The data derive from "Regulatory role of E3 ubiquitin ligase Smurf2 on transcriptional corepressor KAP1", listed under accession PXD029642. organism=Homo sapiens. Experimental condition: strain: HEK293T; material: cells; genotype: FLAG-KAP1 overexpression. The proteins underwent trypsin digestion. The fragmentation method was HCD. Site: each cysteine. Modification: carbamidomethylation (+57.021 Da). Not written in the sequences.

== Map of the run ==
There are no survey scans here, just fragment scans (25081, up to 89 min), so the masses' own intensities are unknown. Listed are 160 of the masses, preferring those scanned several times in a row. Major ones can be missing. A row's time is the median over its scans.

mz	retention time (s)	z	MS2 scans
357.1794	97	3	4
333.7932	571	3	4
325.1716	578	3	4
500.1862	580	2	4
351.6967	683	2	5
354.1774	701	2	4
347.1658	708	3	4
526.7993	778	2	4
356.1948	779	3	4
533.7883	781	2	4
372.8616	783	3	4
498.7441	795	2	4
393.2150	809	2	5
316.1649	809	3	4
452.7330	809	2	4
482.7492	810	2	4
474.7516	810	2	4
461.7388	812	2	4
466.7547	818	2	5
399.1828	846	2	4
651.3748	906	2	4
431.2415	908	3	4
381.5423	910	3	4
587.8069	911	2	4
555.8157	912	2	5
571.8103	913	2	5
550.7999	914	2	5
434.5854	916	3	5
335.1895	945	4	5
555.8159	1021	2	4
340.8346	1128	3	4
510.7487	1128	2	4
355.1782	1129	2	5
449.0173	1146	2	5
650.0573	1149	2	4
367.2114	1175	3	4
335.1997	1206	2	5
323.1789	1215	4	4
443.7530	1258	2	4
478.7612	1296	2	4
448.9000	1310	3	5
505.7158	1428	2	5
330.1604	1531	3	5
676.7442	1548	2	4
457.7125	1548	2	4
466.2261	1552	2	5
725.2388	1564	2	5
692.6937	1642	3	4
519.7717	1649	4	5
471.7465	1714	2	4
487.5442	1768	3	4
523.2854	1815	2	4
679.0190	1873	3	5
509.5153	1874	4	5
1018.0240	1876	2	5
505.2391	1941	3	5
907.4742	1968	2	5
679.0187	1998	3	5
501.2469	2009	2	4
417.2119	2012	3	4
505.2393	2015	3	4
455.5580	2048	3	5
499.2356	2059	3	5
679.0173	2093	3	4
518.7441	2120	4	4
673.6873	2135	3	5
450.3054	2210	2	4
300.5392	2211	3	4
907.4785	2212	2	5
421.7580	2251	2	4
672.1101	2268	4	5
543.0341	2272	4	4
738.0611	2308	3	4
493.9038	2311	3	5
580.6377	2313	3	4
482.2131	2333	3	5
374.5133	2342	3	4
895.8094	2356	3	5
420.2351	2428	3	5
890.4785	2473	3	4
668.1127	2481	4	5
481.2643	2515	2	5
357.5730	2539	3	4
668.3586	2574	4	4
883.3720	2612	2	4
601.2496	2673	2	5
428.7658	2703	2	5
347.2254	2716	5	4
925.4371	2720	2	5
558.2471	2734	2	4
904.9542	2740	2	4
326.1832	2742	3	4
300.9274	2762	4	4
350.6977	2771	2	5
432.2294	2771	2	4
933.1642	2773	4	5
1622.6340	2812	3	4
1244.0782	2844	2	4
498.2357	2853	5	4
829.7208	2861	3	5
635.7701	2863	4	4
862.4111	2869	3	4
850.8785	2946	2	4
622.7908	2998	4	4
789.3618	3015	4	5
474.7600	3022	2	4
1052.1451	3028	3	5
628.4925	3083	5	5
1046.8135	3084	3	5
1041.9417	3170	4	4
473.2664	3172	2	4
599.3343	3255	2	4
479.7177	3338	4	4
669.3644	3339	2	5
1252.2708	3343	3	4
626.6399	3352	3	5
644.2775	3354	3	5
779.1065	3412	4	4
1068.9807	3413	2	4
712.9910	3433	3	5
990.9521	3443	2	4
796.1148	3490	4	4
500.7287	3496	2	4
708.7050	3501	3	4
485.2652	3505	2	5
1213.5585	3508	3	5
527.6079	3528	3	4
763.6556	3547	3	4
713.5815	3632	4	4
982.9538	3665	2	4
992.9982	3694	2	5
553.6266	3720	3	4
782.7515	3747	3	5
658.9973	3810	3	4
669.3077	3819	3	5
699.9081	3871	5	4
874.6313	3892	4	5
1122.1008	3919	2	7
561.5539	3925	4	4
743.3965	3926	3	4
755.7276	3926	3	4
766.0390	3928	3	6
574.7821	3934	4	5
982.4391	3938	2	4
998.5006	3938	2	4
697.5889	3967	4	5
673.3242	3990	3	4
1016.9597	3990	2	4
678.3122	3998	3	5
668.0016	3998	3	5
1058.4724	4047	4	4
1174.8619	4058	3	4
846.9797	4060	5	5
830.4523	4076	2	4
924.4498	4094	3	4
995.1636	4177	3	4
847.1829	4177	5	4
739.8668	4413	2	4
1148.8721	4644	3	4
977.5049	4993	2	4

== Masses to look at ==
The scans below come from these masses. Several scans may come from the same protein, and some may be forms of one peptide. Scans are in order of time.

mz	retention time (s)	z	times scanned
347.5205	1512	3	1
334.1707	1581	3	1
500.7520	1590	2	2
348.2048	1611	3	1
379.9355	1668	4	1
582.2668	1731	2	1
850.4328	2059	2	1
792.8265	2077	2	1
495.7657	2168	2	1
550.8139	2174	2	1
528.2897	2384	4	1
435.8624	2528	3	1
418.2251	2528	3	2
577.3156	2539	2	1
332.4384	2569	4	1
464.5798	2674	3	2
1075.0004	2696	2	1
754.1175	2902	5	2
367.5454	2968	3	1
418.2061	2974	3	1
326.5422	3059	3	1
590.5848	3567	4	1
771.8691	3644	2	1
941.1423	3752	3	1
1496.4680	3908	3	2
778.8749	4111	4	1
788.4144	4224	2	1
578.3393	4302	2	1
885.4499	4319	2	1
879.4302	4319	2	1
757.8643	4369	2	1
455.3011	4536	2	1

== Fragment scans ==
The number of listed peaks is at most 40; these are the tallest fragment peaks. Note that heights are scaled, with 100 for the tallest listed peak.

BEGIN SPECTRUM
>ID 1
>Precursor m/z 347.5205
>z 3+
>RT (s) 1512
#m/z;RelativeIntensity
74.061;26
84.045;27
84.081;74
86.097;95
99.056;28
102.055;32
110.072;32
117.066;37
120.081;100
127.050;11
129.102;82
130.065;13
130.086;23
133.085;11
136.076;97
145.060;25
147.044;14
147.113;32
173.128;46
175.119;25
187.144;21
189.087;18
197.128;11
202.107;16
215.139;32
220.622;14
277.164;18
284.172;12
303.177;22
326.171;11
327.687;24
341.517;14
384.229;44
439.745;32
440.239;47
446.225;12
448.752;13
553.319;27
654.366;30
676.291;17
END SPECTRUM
Top hit: GSELTLHQR, 99%
From: Zinc finger protein 571 (ZNF571, Q7Z3V5) (or a close relative)
Annotation:
74.06 → imm(T)
84.05 → imm(E-18)
86.10 → imm(L/I)
102.06 → imm(E)
110.07 → imm(H)
117.07 → a2
127.05 → b2-18
145.06 → b2
175.12 → y1
187.14 → int. LT-28
197.13 → int. LT-18
215.14 → int. LT
220.62 → y3^2
277.16 → y4^2
303.18 → y2
327.69 → y5^2
341.52 → p-18^3
384.23 → y6^2
439.75 → y7-18^2
440.24 → y3
448.75 → y7^2
553.32 → y4
654.37 → y5

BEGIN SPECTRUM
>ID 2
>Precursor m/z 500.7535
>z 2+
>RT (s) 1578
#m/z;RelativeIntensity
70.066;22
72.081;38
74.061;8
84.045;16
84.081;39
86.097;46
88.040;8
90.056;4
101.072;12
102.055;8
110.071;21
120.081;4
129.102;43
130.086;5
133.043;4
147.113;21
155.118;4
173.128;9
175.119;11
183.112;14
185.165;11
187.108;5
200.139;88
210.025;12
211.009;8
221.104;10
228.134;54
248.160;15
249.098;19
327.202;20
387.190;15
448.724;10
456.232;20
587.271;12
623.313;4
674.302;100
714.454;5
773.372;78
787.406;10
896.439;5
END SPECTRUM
Top hit: NLVSMGHSR, 99%
From: Zinc finger protein 30 (ZNF30, P17039)
Annotation:
72.08 → imm(V)
86.10 → imm(L/I)
110.07 → imm(H)
175.12 → y1
187.11 → int. VS
200.14 → a2
228.13 → b2
327.20 → b3
387.19 → y7^2
456.23 → y4
587.27 → y5
674.30 → y6
773.37 → y7

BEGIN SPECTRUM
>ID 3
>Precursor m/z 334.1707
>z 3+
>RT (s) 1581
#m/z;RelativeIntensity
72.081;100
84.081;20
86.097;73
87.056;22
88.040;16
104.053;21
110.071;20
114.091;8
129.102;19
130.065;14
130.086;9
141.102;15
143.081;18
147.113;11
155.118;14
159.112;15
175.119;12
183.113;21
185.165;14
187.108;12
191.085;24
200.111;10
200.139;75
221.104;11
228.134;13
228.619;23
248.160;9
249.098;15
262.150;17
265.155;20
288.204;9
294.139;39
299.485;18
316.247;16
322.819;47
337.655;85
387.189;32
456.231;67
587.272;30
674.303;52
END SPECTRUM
The same neutral mass as scan 2, in a different charge state and at about the same time. Shared peaks include scan 2's b2, y1, y4, y5, y6 and y7^2.
Top hit: NLVSMGHSR, 99%
From: Zinc finger protein 30 (ZNF30, P17039)
Annotation:
72.08 → imm(V)
86.10 → imm(L/I)
87.06 → a1
104.05 → imm(M)
110.07 → imm(H)
159.11 → int. VS-28
175.12 → y1
187.11 → int. VS
200.11 → y3^2
200.14 → a2
228.13 → b2
228.62 → y4^2
262.15 → y2
294.14 → y5^2
337.66 → y6^2
387.19 → y7^2
456.23 → y4
587.27 → y5
674.30 → y6

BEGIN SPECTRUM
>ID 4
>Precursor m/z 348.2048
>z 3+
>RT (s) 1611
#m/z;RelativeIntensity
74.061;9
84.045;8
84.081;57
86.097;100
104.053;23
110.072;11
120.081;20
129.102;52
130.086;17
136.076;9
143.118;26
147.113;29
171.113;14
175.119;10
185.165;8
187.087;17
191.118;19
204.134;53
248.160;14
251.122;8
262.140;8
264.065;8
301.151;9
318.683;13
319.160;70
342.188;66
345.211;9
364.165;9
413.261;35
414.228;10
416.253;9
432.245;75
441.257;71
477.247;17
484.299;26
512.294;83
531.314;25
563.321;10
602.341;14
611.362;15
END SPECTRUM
Top hit: RGAGVAVLN(+0.98)GK, 99%
From: Influenza virus NS1A-binding protein (IVNS1ABP, Q9Y6Y0)
Annotation:
74.06 → y1^2
84.08 → imm(K-17)
86.10 → imm(L/I)
129.10 → y1-18
130.09 → y1-17
143.12 → int. VA-28
147.11 → y1
171.11 → int. VA
204.13 → y2
301.15 → y3-18
319.16 → y3
342.19 → b4
413.26 → a5
432.25 → y4
441.26 → b5
484.30 → a6
512.29 → b6
531.31 → y5
611.36 → b7

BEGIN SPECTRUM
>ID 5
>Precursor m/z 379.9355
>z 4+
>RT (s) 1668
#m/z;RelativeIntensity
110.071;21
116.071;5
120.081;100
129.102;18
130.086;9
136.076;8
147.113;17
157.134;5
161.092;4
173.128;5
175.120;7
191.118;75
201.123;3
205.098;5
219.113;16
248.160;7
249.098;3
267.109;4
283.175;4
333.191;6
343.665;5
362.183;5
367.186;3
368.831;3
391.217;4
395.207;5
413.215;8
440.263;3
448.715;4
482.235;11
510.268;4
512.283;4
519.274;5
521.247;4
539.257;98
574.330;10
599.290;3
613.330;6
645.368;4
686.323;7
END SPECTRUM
Top hit: AFTCHSSLTVHEK, 99%
From: Zinc finger protein 74 (ZNF74, Q16587)
Annotation:
110.07 → imm(H)
120.08 → imm(F)
129.10 → y1-18
130.09 → y1-17
147.11 → y1
173.13 → int. SL-28
191.12 → a2
201.12 → int. SL
219.11 → b2
249.10 → int. HE-18
267.11 → int. HE
395.21 → y3-18
413.22 → y3
510.27 → y9-18^2
512.28 → y4
519.27 → y9^2
599.29 → y10^2
613.33 → y5

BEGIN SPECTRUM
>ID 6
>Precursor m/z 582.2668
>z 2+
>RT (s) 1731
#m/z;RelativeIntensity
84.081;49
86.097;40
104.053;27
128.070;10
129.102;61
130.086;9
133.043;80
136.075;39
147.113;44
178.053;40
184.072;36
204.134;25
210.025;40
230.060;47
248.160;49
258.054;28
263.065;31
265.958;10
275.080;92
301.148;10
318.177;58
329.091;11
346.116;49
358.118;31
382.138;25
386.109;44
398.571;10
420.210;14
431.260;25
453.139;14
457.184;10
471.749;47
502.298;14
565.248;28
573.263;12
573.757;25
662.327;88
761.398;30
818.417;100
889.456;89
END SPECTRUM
Top hit: CNAGVCALNGK, 99%
From: Influenza virus NS1A-binding protein (IVNS1ABP, Q9Y6Y0)
Annotation:
84.08 → imm(K-17)
86.10 → imm(L/I)
129.10 → y1-18
130.09 → y1-17
133.04 → a1
147.11 → y1
204.13 → y2
258.05 → b2-17
275.08 → b2
301.15 → y3-17
318.18 → y3
329.09 → b3-17
346.12 → b3
386.11 → b4-17
431.26 → y4
502.30 → y5
573.26 → p-18^2
573.76 → p-17^2
662.33 → y6
761.40 → y7
818.42 → y8
889.46 → y9

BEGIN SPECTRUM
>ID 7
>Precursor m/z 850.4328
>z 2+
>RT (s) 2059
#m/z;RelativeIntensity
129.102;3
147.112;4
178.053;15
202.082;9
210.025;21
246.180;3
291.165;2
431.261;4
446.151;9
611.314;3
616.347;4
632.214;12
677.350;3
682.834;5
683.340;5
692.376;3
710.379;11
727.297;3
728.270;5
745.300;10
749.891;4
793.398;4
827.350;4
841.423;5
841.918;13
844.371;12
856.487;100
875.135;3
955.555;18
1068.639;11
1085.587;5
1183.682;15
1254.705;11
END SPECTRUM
Top hit: NSDEADLVPAKEANVK, 99%
From: Chromobox protein homolog 1 (CBX1, P83916)
Annotation:
129.10 → y1-18
147.11 → y1
202.08 → b2
246.18 → y2
431.26 → y4
446.15 → b4
611.31 → int. PAKEAN
632.21 → b6
692.38 → y13^2
728.27 → b7-17
745.30 → b7
749.89 → y14^2
793.40 → y15^2
841.42 → p-18^2
841.92 → p-17^2
844.37 → b8
856.49 → y8
955.56 → y9
1068.64 → y10
1254.71 → y12

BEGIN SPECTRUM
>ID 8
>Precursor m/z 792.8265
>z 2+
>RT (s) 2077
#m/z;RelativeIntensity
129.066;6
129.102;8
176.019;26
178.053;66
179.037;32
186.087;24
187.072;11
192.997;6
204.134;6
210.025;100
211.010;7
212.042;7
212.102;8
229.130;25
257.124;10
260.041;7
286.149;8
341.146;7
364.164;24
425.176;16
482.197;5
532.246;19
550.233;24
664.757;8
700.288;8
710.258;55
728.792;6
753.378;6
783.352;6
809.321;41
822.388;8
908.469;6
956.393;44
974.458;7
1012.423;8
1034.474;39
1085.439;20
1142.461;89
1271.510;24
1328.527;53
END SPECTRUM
Top hit: GAGAGEGEFVCGECGK, 99%
From: Zinc finger protein 74 (ZNF74, Q16587)
Annotation:
129.07 → b2
129.10 → y1-18
186.09 → b3
187.07 → int. GE
204.13 → y2
229.13 → a4
257.12 → b4
364.16 → y3
425.18 → b6-18
482.20 → b7-18
550.23 → y5
664.76 → y12^2
700.29 → y13^2
710.26 → y6
728.79 → y14^2
809.32 → y7
956.39 → y8
1085.44 → y9
1142.46 → y10
1271.51 → y11
1328.53 → y12

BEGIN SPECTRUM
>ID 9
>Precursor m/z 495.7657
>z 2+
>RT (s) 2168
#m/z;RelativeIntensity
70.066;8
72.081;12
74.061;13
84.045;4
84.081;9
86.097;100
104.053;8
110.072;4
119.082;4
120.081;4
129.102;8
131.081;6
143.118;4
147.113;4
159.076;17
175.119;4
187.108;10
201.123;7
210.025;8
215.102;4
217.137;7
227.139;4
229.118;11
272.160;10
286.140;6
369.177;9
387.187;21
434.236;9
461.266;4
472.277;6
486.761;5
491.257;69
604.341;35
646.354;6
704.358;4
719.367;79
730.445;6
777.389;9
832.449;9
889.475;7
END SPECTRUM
Top hit: TGIDLGTTGR, 99%
From: RNA-binding protein 39 (RBM39, Q14498)
Annotation:
74.06 → a1
86.10 → imm(L/I)
131.08 → a2
159.08 → b2
175.12 → y1
201.12 → int. ID-28
229.12 → int. ID
272.16 → b3
286.14 → int. GID
369.18 → b4-18
387.19 → b4
434.24 → y4
486.76 → p-18^2
491.26 → y5
604.34 → y6
719.37 → y7
832.45 → y8
889.48 → y9

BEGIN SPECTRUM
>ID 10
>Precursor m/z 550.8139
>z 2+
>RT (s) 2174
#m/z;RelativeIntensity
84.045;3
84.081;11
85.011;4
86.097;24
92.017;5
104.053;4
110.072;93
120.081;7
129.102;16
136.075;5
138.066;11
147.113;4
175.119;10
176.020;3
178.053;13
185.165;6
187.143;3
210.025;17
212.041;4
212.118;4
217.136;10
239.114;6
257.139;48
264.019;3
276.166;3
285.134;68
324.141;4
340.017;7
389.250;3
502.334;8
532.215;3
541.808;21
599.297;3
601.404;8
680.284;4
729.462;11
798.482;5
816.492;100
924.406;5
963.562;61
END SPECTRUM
Top hit: HFSQVIITR, 99%
From: Zinc finger protein 829 (ZNF829, Q3KNS6)
Annotation:
84.05 → imm(Q-17)
86.10 → imm(L/I)
110.07 → imm(H)
120.08 → imm(F)
175.12 → y1
257.14 → a2
276.17 → y2
285.13 → b2
389.25 → y3
502.33 → y4
541.81 → p-18^2
599.30 → b5
601.40 → y5
729.46 → y6
798.48 → y7-18
816.49 → y7
963.56 → y8

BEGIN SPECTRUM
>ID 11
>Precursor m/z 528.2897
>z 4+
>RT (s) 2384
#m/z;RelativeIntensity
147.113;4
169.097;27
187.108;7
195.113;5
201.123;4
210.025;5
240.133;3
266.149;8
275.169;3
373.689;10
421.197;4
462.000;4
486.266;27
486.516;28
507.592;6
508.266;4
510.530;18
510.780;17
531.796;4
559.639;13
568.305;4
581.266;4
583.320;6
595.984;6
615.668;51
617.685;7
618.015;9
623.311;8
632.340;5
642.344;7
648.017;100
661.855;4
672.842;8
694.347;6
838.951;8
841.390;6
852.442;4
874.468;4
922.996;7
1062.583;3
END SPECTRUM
Top hit: APPPAPLLAPRPGETRPGCR, 90%
From: Zinc finger protein 688 (ZNF688, P0C7X2)
Annotation:
169.10 → b2
195.11 → int. PP
266.15 → b3
373.69 → y6^2
462.00 → y17^4
486.27 → y18^4
486.52 → y18^4+i
510.53 → y19^4
510.78 → y19^4+i
559.64 → y15^3
583.32 → y16^3
615.67 → y17^3
648.02 → y18^3
838.95 → y15^2
874.47 → y16^2
923.00 → y17^2

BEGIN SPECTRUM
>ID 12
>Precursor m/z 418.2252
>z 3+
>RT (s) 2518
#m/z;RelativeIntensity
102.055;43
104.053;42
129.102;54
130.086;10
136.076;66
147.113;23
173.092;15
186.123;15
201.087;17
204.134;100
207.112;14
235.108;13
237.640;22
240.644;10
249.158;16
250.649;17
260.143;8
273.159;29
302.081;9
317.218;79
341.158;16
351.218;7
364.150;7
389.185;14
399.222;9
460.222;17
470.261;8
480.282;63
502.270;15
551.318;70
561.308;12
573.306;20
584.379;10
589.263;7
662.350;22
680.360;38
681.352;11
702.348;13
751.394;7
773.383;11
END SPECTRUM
Top hit: MKEIAEAYLGK, 99%
From: Heat shock cognate 71 kDa protein (HSPA8, P11142)
Annotation:
102.06 → imm(E)
104.05 → imm(M)
129.10 → y1-18
130.09 → y1-17
136.08 → imm(Y)
147.11 → y1
173.09 → int. AE-28
186.12 → y2-18
201.09 → int. AE
204.13 → y2
207.11 → int. AY-28
235.11 → int. AY
240.64 → y4^2
260.14 → b2
317.22 → y3
364.15 → int. EAY
389.19 → b3
480.28 → y4
502.27 → b4
551.32 → y5
561.31 → y10^2
573.31 → b5
662.35 → y6-18
680.36 → y6
702.35 → b6
751.39 → y7
773.38 → b7

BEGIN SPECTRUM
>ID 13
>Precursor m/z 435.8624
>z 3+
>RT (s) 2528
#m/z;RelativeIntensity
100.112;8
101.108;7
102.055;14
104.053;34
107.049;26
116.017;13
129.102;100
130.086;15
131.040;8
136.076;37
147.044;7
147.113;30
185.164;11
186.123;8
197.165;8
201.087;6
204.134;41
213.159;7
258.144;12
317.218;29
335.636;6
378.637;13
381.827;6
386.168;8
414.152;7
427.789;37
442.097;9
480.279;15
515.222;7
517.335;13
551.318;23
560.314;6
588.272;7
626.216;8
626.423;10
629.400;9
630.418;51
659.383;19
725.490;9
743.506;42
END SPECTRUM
Relative to scan 12, the neutral mass is about 52.91 Da heavier. Shared peaks include that scan's y1, y2, y3, y4 and y5. Shifted by that mass: that scan's b3 to 442.10, b5 to 626.22.
Top hit: MKEIAEAYLGK with an iron(III) ion in place of three protons (+52.911 Da); the site is not settled, 90%
From: Heat shock cognate 71 kDa protein (HSPA8, P11142)
Annotation:
101.11 → imm(K)
102.06 → imm(E)
104.05 → imm(M)
129.10 → y1-18
130.09 → y1-17
136.08 → imm(Y)
147.11 → y1
186.12 → y2-18
204.13 → y2
317.22 → y3
442.10 → b3
480.28 → y4
551.32 → y5
626.22 → b5

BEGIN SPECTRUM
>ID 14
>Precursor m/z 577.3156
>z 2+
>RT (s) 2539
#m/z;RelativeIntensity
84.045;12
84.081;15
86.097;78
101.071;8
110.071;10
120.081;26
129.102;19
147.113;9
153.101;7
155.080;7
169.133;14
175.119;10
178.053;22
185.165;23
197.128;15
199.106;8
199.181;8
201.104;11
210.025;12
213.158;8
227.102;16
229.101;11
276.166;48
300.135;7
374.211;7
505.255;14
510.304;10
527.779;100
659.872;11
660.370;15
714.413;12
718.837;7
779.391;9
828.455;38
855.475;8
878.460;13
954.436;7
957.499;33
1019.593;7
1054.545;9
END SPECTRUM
Top hit: VPEGGPLLDTR, 99%
From: Zinc finger protein 74 (ZNF74, Q16587)
Annotation:
84.05 → imm(E-18)
86.10 → imm(L/I)
155.08 → int. GP
169.13 → a2
175.12 → y1
197.13 → b2
199.11 → int. PE-28
227.10 → int. PE
276.17 → y2
527.78 → y10^2
714.41 → y6
828.46 → y8
878.46 → b9
957.50 → y9
1054.55 → y10

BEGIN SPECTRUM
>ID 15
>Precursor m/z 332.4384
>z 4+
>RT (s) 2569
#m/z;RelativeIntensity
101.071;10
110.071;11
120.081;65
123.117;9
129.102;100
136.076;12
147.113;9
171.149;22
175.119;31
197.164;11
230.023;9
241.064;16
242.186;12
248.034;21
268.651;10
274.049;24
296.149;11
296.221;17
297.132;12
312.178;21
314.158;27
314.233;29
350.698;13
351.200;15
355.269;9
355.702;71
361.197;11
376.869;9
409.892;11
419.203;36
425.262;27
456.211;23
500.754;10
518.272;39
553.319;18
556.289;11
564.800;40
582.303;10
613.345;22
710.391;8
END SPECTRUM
Top hit: VVFRDPYRFK, 99%
From: Large ribosomal subunit protein uL2 (RPL8, P62917)
Annotation:
120.08 → imm(F)
129.10 → y1-18
136.08 → imm(Y)
147.11 → y1
171.15 → a2
355.70 → y5^2
376.87 → y8^3
409.89 → y9^3
419.20 → int. FRD
518.27 → int. VFRD
556.29 → y8-17^2
564.80 → y8^2
582.30 → b9-17^2
613.35 → y4
710.39 → y5

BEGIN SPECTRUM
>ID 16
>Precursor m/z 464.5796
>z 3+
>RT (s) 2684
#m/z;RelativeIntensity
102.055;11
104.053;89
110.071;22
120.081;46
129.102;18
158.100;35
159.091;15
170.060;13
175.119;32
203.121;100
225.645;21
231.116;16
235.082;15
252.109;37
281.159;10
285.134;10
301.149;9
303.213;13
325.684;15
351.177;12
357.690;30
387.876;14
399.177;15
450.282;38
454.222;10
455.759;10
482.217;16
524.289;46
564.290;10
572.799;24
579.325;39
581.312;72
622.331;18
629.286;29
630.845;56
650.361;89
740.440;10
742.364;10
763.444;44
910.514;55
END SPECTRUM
Top hit: MVNHFIAEFKR, 99%
From: Heat shock cognate 71 kDa protein (HSPA8, P11142)
Annotation:
102.06 → imm(E)
104.05 → imm(M)
110.07 → imm(H)
120.08 → imm(F)
175.12 → y1
203.12 → a2
225.65 → y3^2
231.12 → b2
252.11 → int. NH
281.16 → y4-18^2
285.13 → int. HF
303.21 → y2
325.68 → y5^2
351.18 → int. VNH
387.88 → y9^3
399.18 → int. NHF
450.28 → y3
454.22 → a4
455.76 → y7^2
482.22 → b4
524.29 → y8^2
572.80 → y9-17^2
579.33 → y4
581.31 → y9^2
622.33 → y10-17^2
629.29 → b5
630.85 → y10^2
650.36 → y5
742.36 → b6
763.44 → y6
910.51 → y7

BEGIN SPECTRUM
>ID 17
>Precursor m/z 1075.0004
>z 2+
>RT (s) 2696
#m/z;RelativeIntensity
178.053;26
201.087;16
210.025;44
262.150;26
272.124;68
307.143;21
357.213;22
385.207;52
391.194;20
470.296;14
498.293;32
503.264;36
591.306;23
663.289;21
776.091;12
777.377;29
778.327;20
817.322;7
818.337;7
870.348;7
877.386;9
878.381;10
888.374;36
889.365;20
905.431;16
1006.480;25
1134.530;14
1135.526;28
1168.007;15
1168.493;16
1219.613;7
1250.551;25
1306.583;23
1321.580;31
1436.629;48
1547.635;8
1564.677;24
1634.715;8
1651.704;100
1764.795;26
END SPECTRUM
Top hit: AEALLSQDADETQGESLESR, 99%
From: Zinc finger protein 69 homolog B (ZFP69B, Q9UJL9)
Annotation:
201.09 → b2
262.15 → y2
272.12 → b3
357.21 → a4
385.21 → b4
391.19 → y3
470.30 → a5
498.29 → b5
591.31 → y5
777.38 → y7
905.43 → y8
1006.48 → y9
1135.53 → y10
1250.55 → y11
1321.58 → y12
1436.63 → y13
1547.64 → y14-17
1564.68 → y14
1651.70 → y15
1764.80 → y16

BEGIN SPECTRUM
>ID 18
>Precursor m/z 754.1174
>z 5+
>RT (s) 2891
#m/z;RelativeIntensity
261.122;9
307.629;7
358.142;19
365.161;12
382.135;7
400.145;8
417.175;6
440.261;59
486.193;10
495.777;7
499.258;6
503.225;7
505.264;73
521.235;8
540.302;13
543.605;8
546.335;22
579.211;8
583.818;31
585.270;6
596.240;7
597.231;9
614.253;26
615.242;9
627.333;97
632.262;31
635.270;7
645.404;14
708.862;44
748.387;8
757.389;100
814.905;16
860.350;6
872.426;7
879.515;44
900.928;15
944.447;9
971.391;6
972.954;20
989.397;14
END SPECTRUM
Top hit: unknown

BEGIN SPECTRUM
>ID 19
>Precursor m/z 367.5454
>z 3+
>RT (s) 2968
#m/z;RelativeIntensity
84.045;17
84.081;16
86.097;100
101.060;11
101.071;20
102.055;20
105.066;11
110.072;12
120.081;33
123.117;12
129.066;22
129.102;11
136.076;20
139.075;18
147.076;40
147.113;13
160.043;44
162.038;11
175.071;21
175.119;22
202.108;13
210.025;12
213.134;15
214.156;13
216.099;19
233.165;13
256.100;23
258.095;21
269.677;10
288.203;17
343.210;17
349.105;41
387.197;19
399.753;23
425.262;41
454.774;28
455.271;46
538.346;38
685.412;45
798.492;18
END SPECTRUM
Top hit: SSQLFLHLR, 99%
From: Zinc finger protein 829 (ZNF829, Q3KNS6)
Annotation:
84.05 → imm(Q-17)
86.10 → imm(L/I)
101.07 → imm(Q)
110.07 → imm(H)
120.08 → imm(F)
147.08 → a2
175.07 → b2
175.12 → y1
213.13 → y3^2
216.10 → int. SQ
269.68 → y4^2
288.20 → y2
343.21 → y5^2
399.75 → y6^2
425.26 → y3
455.27 → y7-17^2
538.35 → y4
685.41 → y5
798.49 → y6

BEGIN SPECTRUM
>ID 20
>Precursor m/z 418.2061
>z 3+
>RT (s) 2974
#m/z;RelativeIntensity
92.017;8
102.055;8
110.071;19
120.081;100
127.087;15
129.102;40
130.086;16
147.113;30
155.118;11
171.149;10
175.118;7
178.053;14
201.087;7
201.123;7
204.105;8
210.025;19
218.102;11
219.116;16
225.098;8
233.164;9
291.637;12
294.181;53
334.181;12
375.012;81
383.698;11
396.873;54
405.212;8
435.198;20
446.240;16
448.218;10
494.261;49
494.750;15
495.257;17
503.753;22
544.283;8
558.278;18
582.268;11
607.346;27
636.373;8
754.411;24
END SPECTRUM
Top hit: M(+15.99)VN(+0.98)HFIAEFK, 99%
From: Heat shock cognate 71 kDa protein (HSPA8, P11142)
Annotation:
102.06 → imm(E)
110.07 → imm(H)
120.08 → imm(F)
129.10 → y1-18
130.09 → y1-17
147.11 → y1
201.09 → int. AE
219.12 → a2
294.18 → y2
396.87 → p-64^3
405.21 → y3-18
435.20 → b4-64
446.24 → y7^2
494.26 → y4
494.75 → y8-18^2
503.75 → y8^2
544.28 → y9-18^2
582.27 → b5-64
607.35 → y5
754.41 → y6

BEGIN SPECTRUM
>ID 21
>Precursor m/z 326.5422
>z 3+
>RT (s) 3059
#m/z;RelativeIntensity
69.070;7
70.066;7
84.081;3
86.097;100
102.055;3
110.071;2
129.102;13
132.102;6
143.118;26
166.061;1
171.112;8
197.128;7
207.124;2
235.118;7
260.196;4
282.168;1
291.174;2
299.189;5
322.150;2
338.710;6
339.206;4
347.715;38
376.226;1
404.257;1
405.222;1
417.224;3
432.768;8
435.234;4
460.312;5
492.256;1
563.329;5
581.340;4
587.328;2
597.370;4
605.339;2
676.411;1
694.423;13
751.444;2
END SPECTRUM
Top hit: IGLPHSIKL, 99%
From: RNA-binding protein 39 (RBM39, Q14498)
Annotation:
70.07 → imm(P)
84.08 → imm(K-17)
86.10 → imm(L/I)
110.07 → imm(H)
132.10 → y1
143.12 → a2
171.11 → b2
207.12 → int. PH-28
235.12 → int. PH
260.20 → y2
299.19 → y5^2
322.15 → int. PHS
338.71 → y6-18^2
347.72 → y6^2
404.26 → y7^2
405.22 → int. GLPH
432.77 → y8^2
435.23 → int. LPHS
460.31 → y4
563.33 → int. PHSIK
587.33 → b6-18
597.37 → y5
605.34 → b6
676.41 → y6-18
694.42 → y6

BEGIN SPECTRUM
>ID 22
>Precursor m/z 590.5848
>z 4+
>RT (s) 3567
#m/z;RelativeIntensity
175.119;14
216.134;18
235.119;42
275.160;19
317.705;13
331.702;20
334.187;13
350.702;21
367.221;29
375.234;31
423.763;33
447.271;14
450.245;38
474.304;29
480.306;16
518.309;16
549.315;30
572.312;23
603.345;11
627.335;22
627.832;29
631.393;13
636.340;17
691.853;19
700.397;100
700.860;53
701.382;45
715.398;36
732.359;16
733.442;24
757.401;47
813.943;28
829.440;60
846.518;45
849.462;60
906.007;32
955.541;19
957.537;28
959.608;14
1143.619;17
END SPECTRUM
Top hit: SKPHVIALLEQWKEPEVTVR, 99%
From: Zinc finger protein 30 (ZNF30, P17039)
Annotation:
175.12 → y1
216.13 → b2
235.12 → int. PH
275.16 → b5^2
331.70 → b6^2
334.19 → int. PHV
350.70 → y6^2
367.22 → b7^2
375.23 → y3
423.76 → b8^2
447.27 → int. PHVI
450.25 → b4
474.30 → y4
480.31 → b9^2
518.31 → int. PHVIA
549.32 → b5
572.31 → y9^2
603.35 → y5
627.34 → y10-18^2
627.83 → y10-17^2
631.39 → int. PHVIAL
636.34 → y10^2
691.85 → y11-18^2
700.40 → y6
700.86 → y11^2
715.40 → y18^3
733.44 → b7
757.40 → y12^2
813.94 → y13^2
829.44 → y7
846.52 → b8
849.46 → y14^2
906.01 → y15^2
955.54 → y16^2
957.54 → y8
959.61 → b9
1143.62 → y9

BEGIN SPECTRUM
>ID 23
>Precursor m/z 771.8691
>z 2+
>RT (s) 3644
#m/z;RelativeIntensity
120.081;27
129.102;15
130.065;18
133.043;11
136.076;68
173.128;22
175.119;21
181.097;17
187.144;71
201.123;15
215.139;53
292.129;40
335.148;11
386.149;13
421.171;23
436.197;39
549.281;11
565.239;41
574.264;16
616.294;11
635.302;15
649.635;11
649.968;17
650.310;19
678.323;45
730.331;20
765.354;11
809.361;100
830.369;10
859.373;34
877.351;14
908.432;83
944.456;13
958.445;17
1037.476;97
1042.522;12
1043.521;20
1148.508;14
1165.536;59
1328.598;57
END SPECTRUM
Top hit: TLYQEVMLETCR, 99%
From: Zinc finger protein 599 (ZNF599, Q96NL3)
Annotation:
133.04 → imm(C(cam))
136.08 → imm(Y)
175.12 → y1
187.14 → a2
215.14 → b2
292.13 → int. YQ
335.15 → y2
421.17 → int. YQE
436.20 → y3
565.24 → y4
574.26 → y9-18^2
635.30 → b5
678.32 → y5
809.36 → y6
908.43 → y7
1037.48 → y8
1148.51 → y9-17
1165.54 → y9
1328.60 → y10

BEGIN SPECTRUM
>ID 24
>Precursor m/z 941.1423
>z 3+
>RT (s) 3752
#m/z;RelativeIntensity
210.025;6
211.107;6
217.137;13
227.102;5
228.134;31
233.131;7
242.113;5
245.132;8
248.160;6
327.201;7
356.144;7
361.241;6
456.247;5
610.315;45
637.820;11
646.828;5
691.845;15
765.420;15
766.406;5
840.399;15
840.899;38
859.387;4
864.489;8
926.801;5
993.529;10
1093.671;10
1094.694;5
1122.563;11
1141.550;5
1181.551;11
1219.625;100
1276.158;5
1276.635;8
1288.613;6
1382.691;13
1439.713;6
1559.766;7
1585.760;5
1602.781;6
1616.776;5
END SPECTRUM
Top hit: VQVEYKGETK(+43.01)SFYPEEVSSMVLTK, 50% / VQVEYK(+43.01)GETKSFYPEEVSSMVLTK, 35%
From: Heat shock cognate 71 kDa protein (HSPA8, P11142)
Annotation, assuming the first:
211.11 → b2-17
227.10 → int. PE
228.13 → b2
248.16 → y2
327.20 → b3
356.14 → int. PEE
361.24 → y3
456.25 → b4
610.32 → y11^2
637.82 → b11-18^2
646.83 → b11^2
691.85 → y12^2
765.42 → y7
864.49 → y8
993.53 → y9
1122.56 → y10
1181.55 → b20^2
1219.63 → y11
1288.61 → y22-18^2
1382.69 → y12
1439.71 → b12
1585.76 → b13-17
1602.78 → b13
1616.78 → y14

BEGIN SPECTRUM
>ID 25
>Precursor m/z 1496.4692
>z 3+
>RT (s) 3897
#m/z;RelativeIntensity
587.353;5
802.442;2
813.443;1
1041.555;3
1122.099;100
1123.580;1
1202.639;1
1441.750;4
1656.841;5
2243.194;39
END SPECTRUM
Top hit: no confident match

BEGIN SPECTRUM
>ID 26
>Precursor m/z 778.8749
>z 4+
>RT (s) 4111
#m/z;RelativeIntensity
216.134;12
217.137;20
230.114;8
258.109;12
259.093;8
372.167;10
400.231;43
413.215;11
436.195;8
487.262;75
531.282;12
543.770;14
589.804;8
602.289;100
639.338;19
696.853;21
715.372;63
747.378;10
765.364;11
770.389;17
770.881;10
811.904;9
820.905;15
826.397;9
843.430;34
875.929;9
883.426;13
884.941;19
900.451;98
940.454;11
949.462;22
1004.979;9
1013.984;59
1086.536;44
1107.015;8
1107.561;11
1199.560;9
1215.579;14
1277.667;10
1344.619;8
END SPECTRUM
Top hit: SKESVSFKDVAVDFTQEEWGQLDSPQR, 99%
From: Zinc finger protein 74 (ZNF74, Q16587)
Annotation:
216.13 → b2
230.11 → int. TQ
258.11 → int. QE
259.09 → int. EE
372.17 → int. WGQ
400.23 → y3
413.22 → y7-18^2
487.26 → y4
531.28 → b5
543.77 → y9^2
589.80 → b11^2
602.29 → y5
639.34 → b12^2
696.85 → b13^2
715.37 → y6
770.39 → b14^2
811.90 → b15-18^2
820.91 → b15^2
826.40 → y7-17
843.43 → y7
875.93 → b16-18^2
883.43 → y8-17
884.94 → b16^2
900.45 → y8
940.45 → b17-18^2
949.46 → b17^2
1004.98 → b18-18^2
1013.98 → b18^2
1086.54 → y9
1107.02 → b19^2
1107.56 → b10
1199.56 → b21^2
1215.58 → y10
1277.67 → b12
1344.62 → y11

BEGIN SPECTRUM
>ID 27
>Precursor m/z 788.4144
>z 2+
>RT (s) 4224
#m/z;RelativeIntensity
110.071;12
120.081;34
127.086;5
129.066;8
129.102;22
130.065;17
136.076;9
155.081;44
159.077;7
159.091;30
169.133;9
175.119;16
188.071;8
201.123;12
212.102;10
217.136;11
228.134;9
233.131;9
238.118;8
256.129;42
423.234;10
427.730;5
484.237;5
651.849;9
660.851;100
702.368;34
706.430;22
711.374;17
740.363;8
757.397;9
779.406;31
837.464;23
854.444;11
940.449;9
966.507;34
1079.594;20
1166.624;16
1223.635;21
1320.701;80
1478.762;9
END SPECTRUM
Top hit: PGTPGSLEMGLLTFR, 99%
From: Zinc finger protein 91 (ZNF91, Q05481)
Annotation:
120.08 → imm(F)
127.09 → a2
155.08 → b2
159.08 → int. GT
175.12 → y1
201.12 → int. SL
228.13 → a3
238.12 → b3-18
256.13 → b3
423.23 → y3
484.24 → int. PGSLE
651.85 → y12-18^2
660.85 → y12^2
702.37 → y13-18^2
706.43 → y6
711.37 → y13^2
779.41 → p-18^2
837.46 → y7
966.51 → y8
1079.59 → y9
1166.62 → y10
1223.64 → y11
1320.70 → y12
1478.76 → y14

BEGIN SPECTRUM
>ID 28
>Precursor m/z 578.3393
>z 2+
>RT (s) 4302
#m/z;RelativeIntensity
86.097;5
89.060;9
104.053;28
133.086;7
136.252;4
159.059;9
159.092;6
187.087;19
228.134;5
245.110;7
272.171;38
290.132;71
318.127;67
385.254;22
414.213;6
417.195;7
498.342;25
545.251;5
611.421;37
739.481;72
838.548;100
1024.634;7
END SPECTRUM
Top hit: MWVQLLIPR, 99%
From: Proteasome activator complex subunit 3 (PSME3, P61289)
Annotation:
86.10 → imm(L/I)
104.05 → imm(M)
159.09 → imm(W)
228.13 → int. VQ
272.17 → y2
290.13 → a2
318.13 → b2
385.25 → y3
414.21 → int. WVQ
417.20 → b3
498.34 → y4
545.25 → b4
611.42 → y5
739.48 → y6
838.55 → y7
1024.63 → y8

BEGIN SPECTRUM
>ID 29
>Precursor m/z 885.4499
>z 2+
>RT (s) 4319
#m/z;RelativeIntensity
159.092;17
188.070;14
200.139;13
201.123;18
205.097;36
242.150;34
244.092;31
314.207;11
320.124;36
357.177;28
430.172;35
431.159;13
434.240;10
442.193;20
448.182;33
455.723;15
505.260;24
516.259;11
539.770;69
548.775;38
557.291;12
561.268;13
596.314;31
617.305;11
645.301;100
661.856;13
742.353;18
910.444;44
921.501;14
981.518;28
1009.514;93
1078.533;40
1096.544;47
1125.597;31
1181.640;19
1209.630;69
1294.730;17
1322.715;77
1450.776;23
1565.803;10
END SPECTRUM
Top hit: VRMEEPPAVSLLQDW, 99%
From: Spindlin interactor and repressor of chromatin-binding protein (SPINDOC, Q9BUA3)
Annotation:
159.09 → imm(W)
201.12 → int. SL
205.10 → y1
242.15 → int. LQ
244.09 → int. QD
314.21 → int. SLL
320.12 → y2
357.18 → int. LQD
430.17 → y3-18
431.16 → y3-17
448.18 → y3
455.72 → b8^2
505.26 → b9^2
516.26 → b4
539.77 → b10-18^2
548.78 → b10^2
561.27 → y4
596.31 → b11-18^2
617.31 → a5
645.30 → b5
661.86 → b12^2
742.35 → b6
910.44 → b8
981.52 → a9
1009.51 → b9
1078.53 → b10-18
1096.54 → b10
1125.60 → y10
1181.64 → a11
1209.63 → b11
1322.72 → b12
1450.78 → b13
1565.80 → b14

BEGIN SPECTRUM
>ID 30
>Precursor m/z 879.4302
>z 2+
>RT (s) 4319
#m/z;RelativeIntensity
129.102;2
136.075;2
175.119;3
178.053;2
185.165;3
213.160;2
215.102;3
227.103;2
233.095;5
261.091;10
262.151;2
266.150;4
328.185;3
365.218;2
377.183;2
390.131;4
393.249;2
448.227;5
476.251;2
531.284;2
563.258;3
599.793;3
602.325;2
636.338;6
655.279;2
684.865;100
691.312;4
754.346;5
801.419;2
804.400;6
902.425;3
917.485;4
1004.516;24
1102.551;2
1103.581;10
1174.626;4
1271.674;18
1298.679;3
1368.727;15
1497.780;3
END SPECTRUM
Top hit: MEEPPAVSLLQDWSR, 99%
From: Spindlin interactor and repressor of chromatin-binding protein (SPINDOC, Q9BUA3)
Annotation:
175.12 → y1
227.10 → int. EP
233.10 → a2
261.09 → b2
262.15 → y2
266.15 → int. PPA
365.22 → int. PPAV
390.13 → b3
448.23 → y3
563.26 → y4
636.34 → y11^2
655.28 → b6
684.87 → y12^2
691.31 → y5
754.35 → b7
804.40 → y6
917.49 → y7
1004.52 → y8
1103.58 → y9
1174.63 → y10
1271.67 → y11
1368.73 → y12
1497.78 → y13

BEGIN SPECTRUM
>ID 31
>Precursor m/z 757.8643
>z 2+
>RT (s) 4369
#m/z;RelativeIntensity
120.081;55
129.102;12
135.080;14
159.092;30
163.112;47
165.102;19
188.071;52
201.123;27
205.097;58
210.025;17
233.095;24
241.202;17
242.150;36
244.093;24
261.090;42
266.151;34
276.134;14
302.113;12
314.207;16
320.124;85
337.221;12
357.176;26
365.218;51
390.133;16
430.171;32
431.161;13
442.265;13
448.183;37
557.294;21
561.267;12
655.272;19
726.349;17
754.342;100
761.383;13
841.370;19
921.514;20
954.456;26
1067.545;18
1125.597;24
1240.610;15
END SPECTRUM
Against scan 30, the neutral mass is about 243.13 Da lighter. Shared peaks include that scan's b2, b3, b6 and b7. Moved by the same mass: scan 30's y3 to 205.10 (y1 here), y4 to 320.12 (y2 here), y5 to 448.18 (y3 here), y6 to 561.27 (y4 here), y8 to 761.38 (y6 here).
Top hit: MEEPPAVSLLQDW, 99%
From: Spindlin interactor and repressor of chromatin-binding protein (SPINDOC, Q9BUA3)
Annotation:
159.09 → imm(W)
201.12 → int. SL
205.10 → y1
233.10 → a2
242.15 → int. LQ
244.09 → int. QD
261.09 → b2
266.15 → int. PPA
302.11 → y2-18
314.21 → int. SLL
320.12 → y2
357.18 → int. LQD
365.22 → int. PPAV
390.13 → b3
430.17 → y3-18
442.27 → int. SLLQ
448.18 → y3
561.27 → y4
655.27 → b6
726.35 → a7
754.34 → b7
761.38 → y6
841.37 → b8
954.46 → b9
1067.55 → b10
1125.60 → y10

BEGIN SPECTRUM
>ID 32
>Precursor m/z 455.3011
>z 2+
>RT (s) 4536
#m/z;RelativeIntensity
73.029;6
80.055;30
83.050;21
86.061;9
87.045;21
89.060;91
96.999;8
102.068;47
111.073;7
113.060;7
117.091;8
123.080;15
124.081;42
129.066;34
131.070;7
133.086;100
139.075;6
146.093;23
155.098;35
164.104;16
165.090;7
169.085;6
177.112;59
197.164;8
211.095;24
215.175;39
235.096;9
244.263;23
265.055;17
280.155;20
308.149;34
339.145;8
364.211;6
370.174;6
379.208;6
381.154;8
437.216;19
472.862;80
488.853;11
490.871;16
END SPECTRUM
Top hit: not identified

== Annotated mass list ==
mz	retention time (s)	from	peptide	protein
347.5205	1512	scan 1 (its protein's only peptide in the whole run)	GSELTLHQR	ZNF571 (or a close relative) (rests on one peptide)
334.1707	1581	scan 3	NLVSMGHSR	ZNF30
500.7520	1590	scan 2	NLVSMGHSR	ZNF30
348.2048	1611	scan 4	RGAGVAVLN(+0.98)GK	IVNS1ABP
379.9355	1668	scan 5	AFTCHSSLTVHEK	ZNF74
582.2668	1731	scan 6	CNAGVCALNGK	IVNS1ABP
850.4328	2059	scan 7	NSDEADLVPAKEANVK	CBX1
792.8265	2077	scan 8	GAGAGEGEFVCGECGK	ZNF74
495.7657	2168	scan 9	TGIDLGTTGR	RBM39
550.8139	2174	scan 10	HFSQVIITR	ZNF829
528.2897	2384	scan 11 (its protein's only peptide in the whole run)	APPPAPLLAPRPGETRPGCR	ZNF688 (rests on one peptide)
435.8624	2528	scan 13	MKEIAEAYLGK with an iron(III) ion in place of three protons (+52.911 Da) (unlocalised)	HSPA8
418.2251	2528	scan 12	MKEIAEAYLGK	HSPA8
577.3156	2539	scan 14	VPEGGPLLDTR	ZNF74
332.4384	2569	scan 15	VVFRDPYRFK	RPL8
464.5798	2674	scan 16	MVNHFIAEFKR	HSPA8
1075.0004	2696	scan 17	AEALLSQDADETQGESLESR	ZFP69B
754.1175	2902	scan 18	no label	-
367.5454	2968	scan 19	SSQLFLHLR	ZNF829
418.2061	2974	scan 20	M(+15.99)VN(+0.98)HFIAEFK	HSPA8
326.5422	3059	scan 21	IGLPHSIKL	RBM39
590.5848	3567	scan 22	SKPHVIALLEQWKEPEVTVR	ZNF30
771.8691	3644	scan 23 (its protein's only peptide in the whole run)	TLYQEVMLETCR	ZNF599 (rests on one peptide)
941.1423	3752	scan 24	VQVEYKGETK(+43.01)SFYPEEVSSMVLTK (site uncertain)	HSPA8
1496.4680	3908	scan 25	no label	-
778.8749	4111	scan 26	SKESVSFKDVAVDFTQEEWGQLDSPQR	ZNF74
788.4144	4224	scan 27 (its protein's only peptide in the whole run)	PGTPGSLEMGLLTFR	ZNF91 (rests on one peptide)
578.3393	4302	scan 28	MWVQLLIPR	PSME3
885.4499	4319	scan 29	VRMEEPPAVSLLQDW	SPINDOC
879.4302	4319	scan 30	MEEPPAVSLLQDWSR	SPINDOC
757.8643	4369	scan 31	MEEPPAVSLLQDW	SPINDOC
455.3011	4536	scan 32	no label	-

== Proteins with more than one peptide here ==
- Scans 2, 3 and 22: 2 peptides of Zinc finger protein 30 (ZNF30, P17039). These scans cover residues 49-77 of its 623 residues.
- Scans 4 and 6: 2 peptides of Influenza virus NS1A-binding protein (IVNS1ABP, Q9Y6Y0). These scans cover residues 454-464 and 550-560 of its 642 residues.
- Scans 5, 8, 14 and 26: 4 peptides of Zinc finger protein 74 (ZNF74, Q16587). These scans cover residues 39-65, 191-201, 240-255 and 396-408 of its 644 residues.
- Scans 9 and 21: 2 peptides of RNA-binding protein 39 (RBM39, Q14498). These scans cover residues 112-120 and 347-356 of its 530 residues.
- Scans 10 and 19: 2 peptides of Zinc finger protein 829 (ZNF829, Q3KNS6). These scans cover residues 123-131 and 280-288 of its 432 residues.
- Scans 12, 13, 16, 20 and 24: 4 peptides of Heat shock cognate 71 kDa protein (HSPA8, P11142). These scans cover residues 103-137 and 237-247 of its 646 residues.
- Scans 29, 30 and 31: 3 peptides of Spindlin interactor and repressor of chromatin-binding protein (SPINDOC, Q9BUA3). These scans cover residues 328-344 of its 381 residues.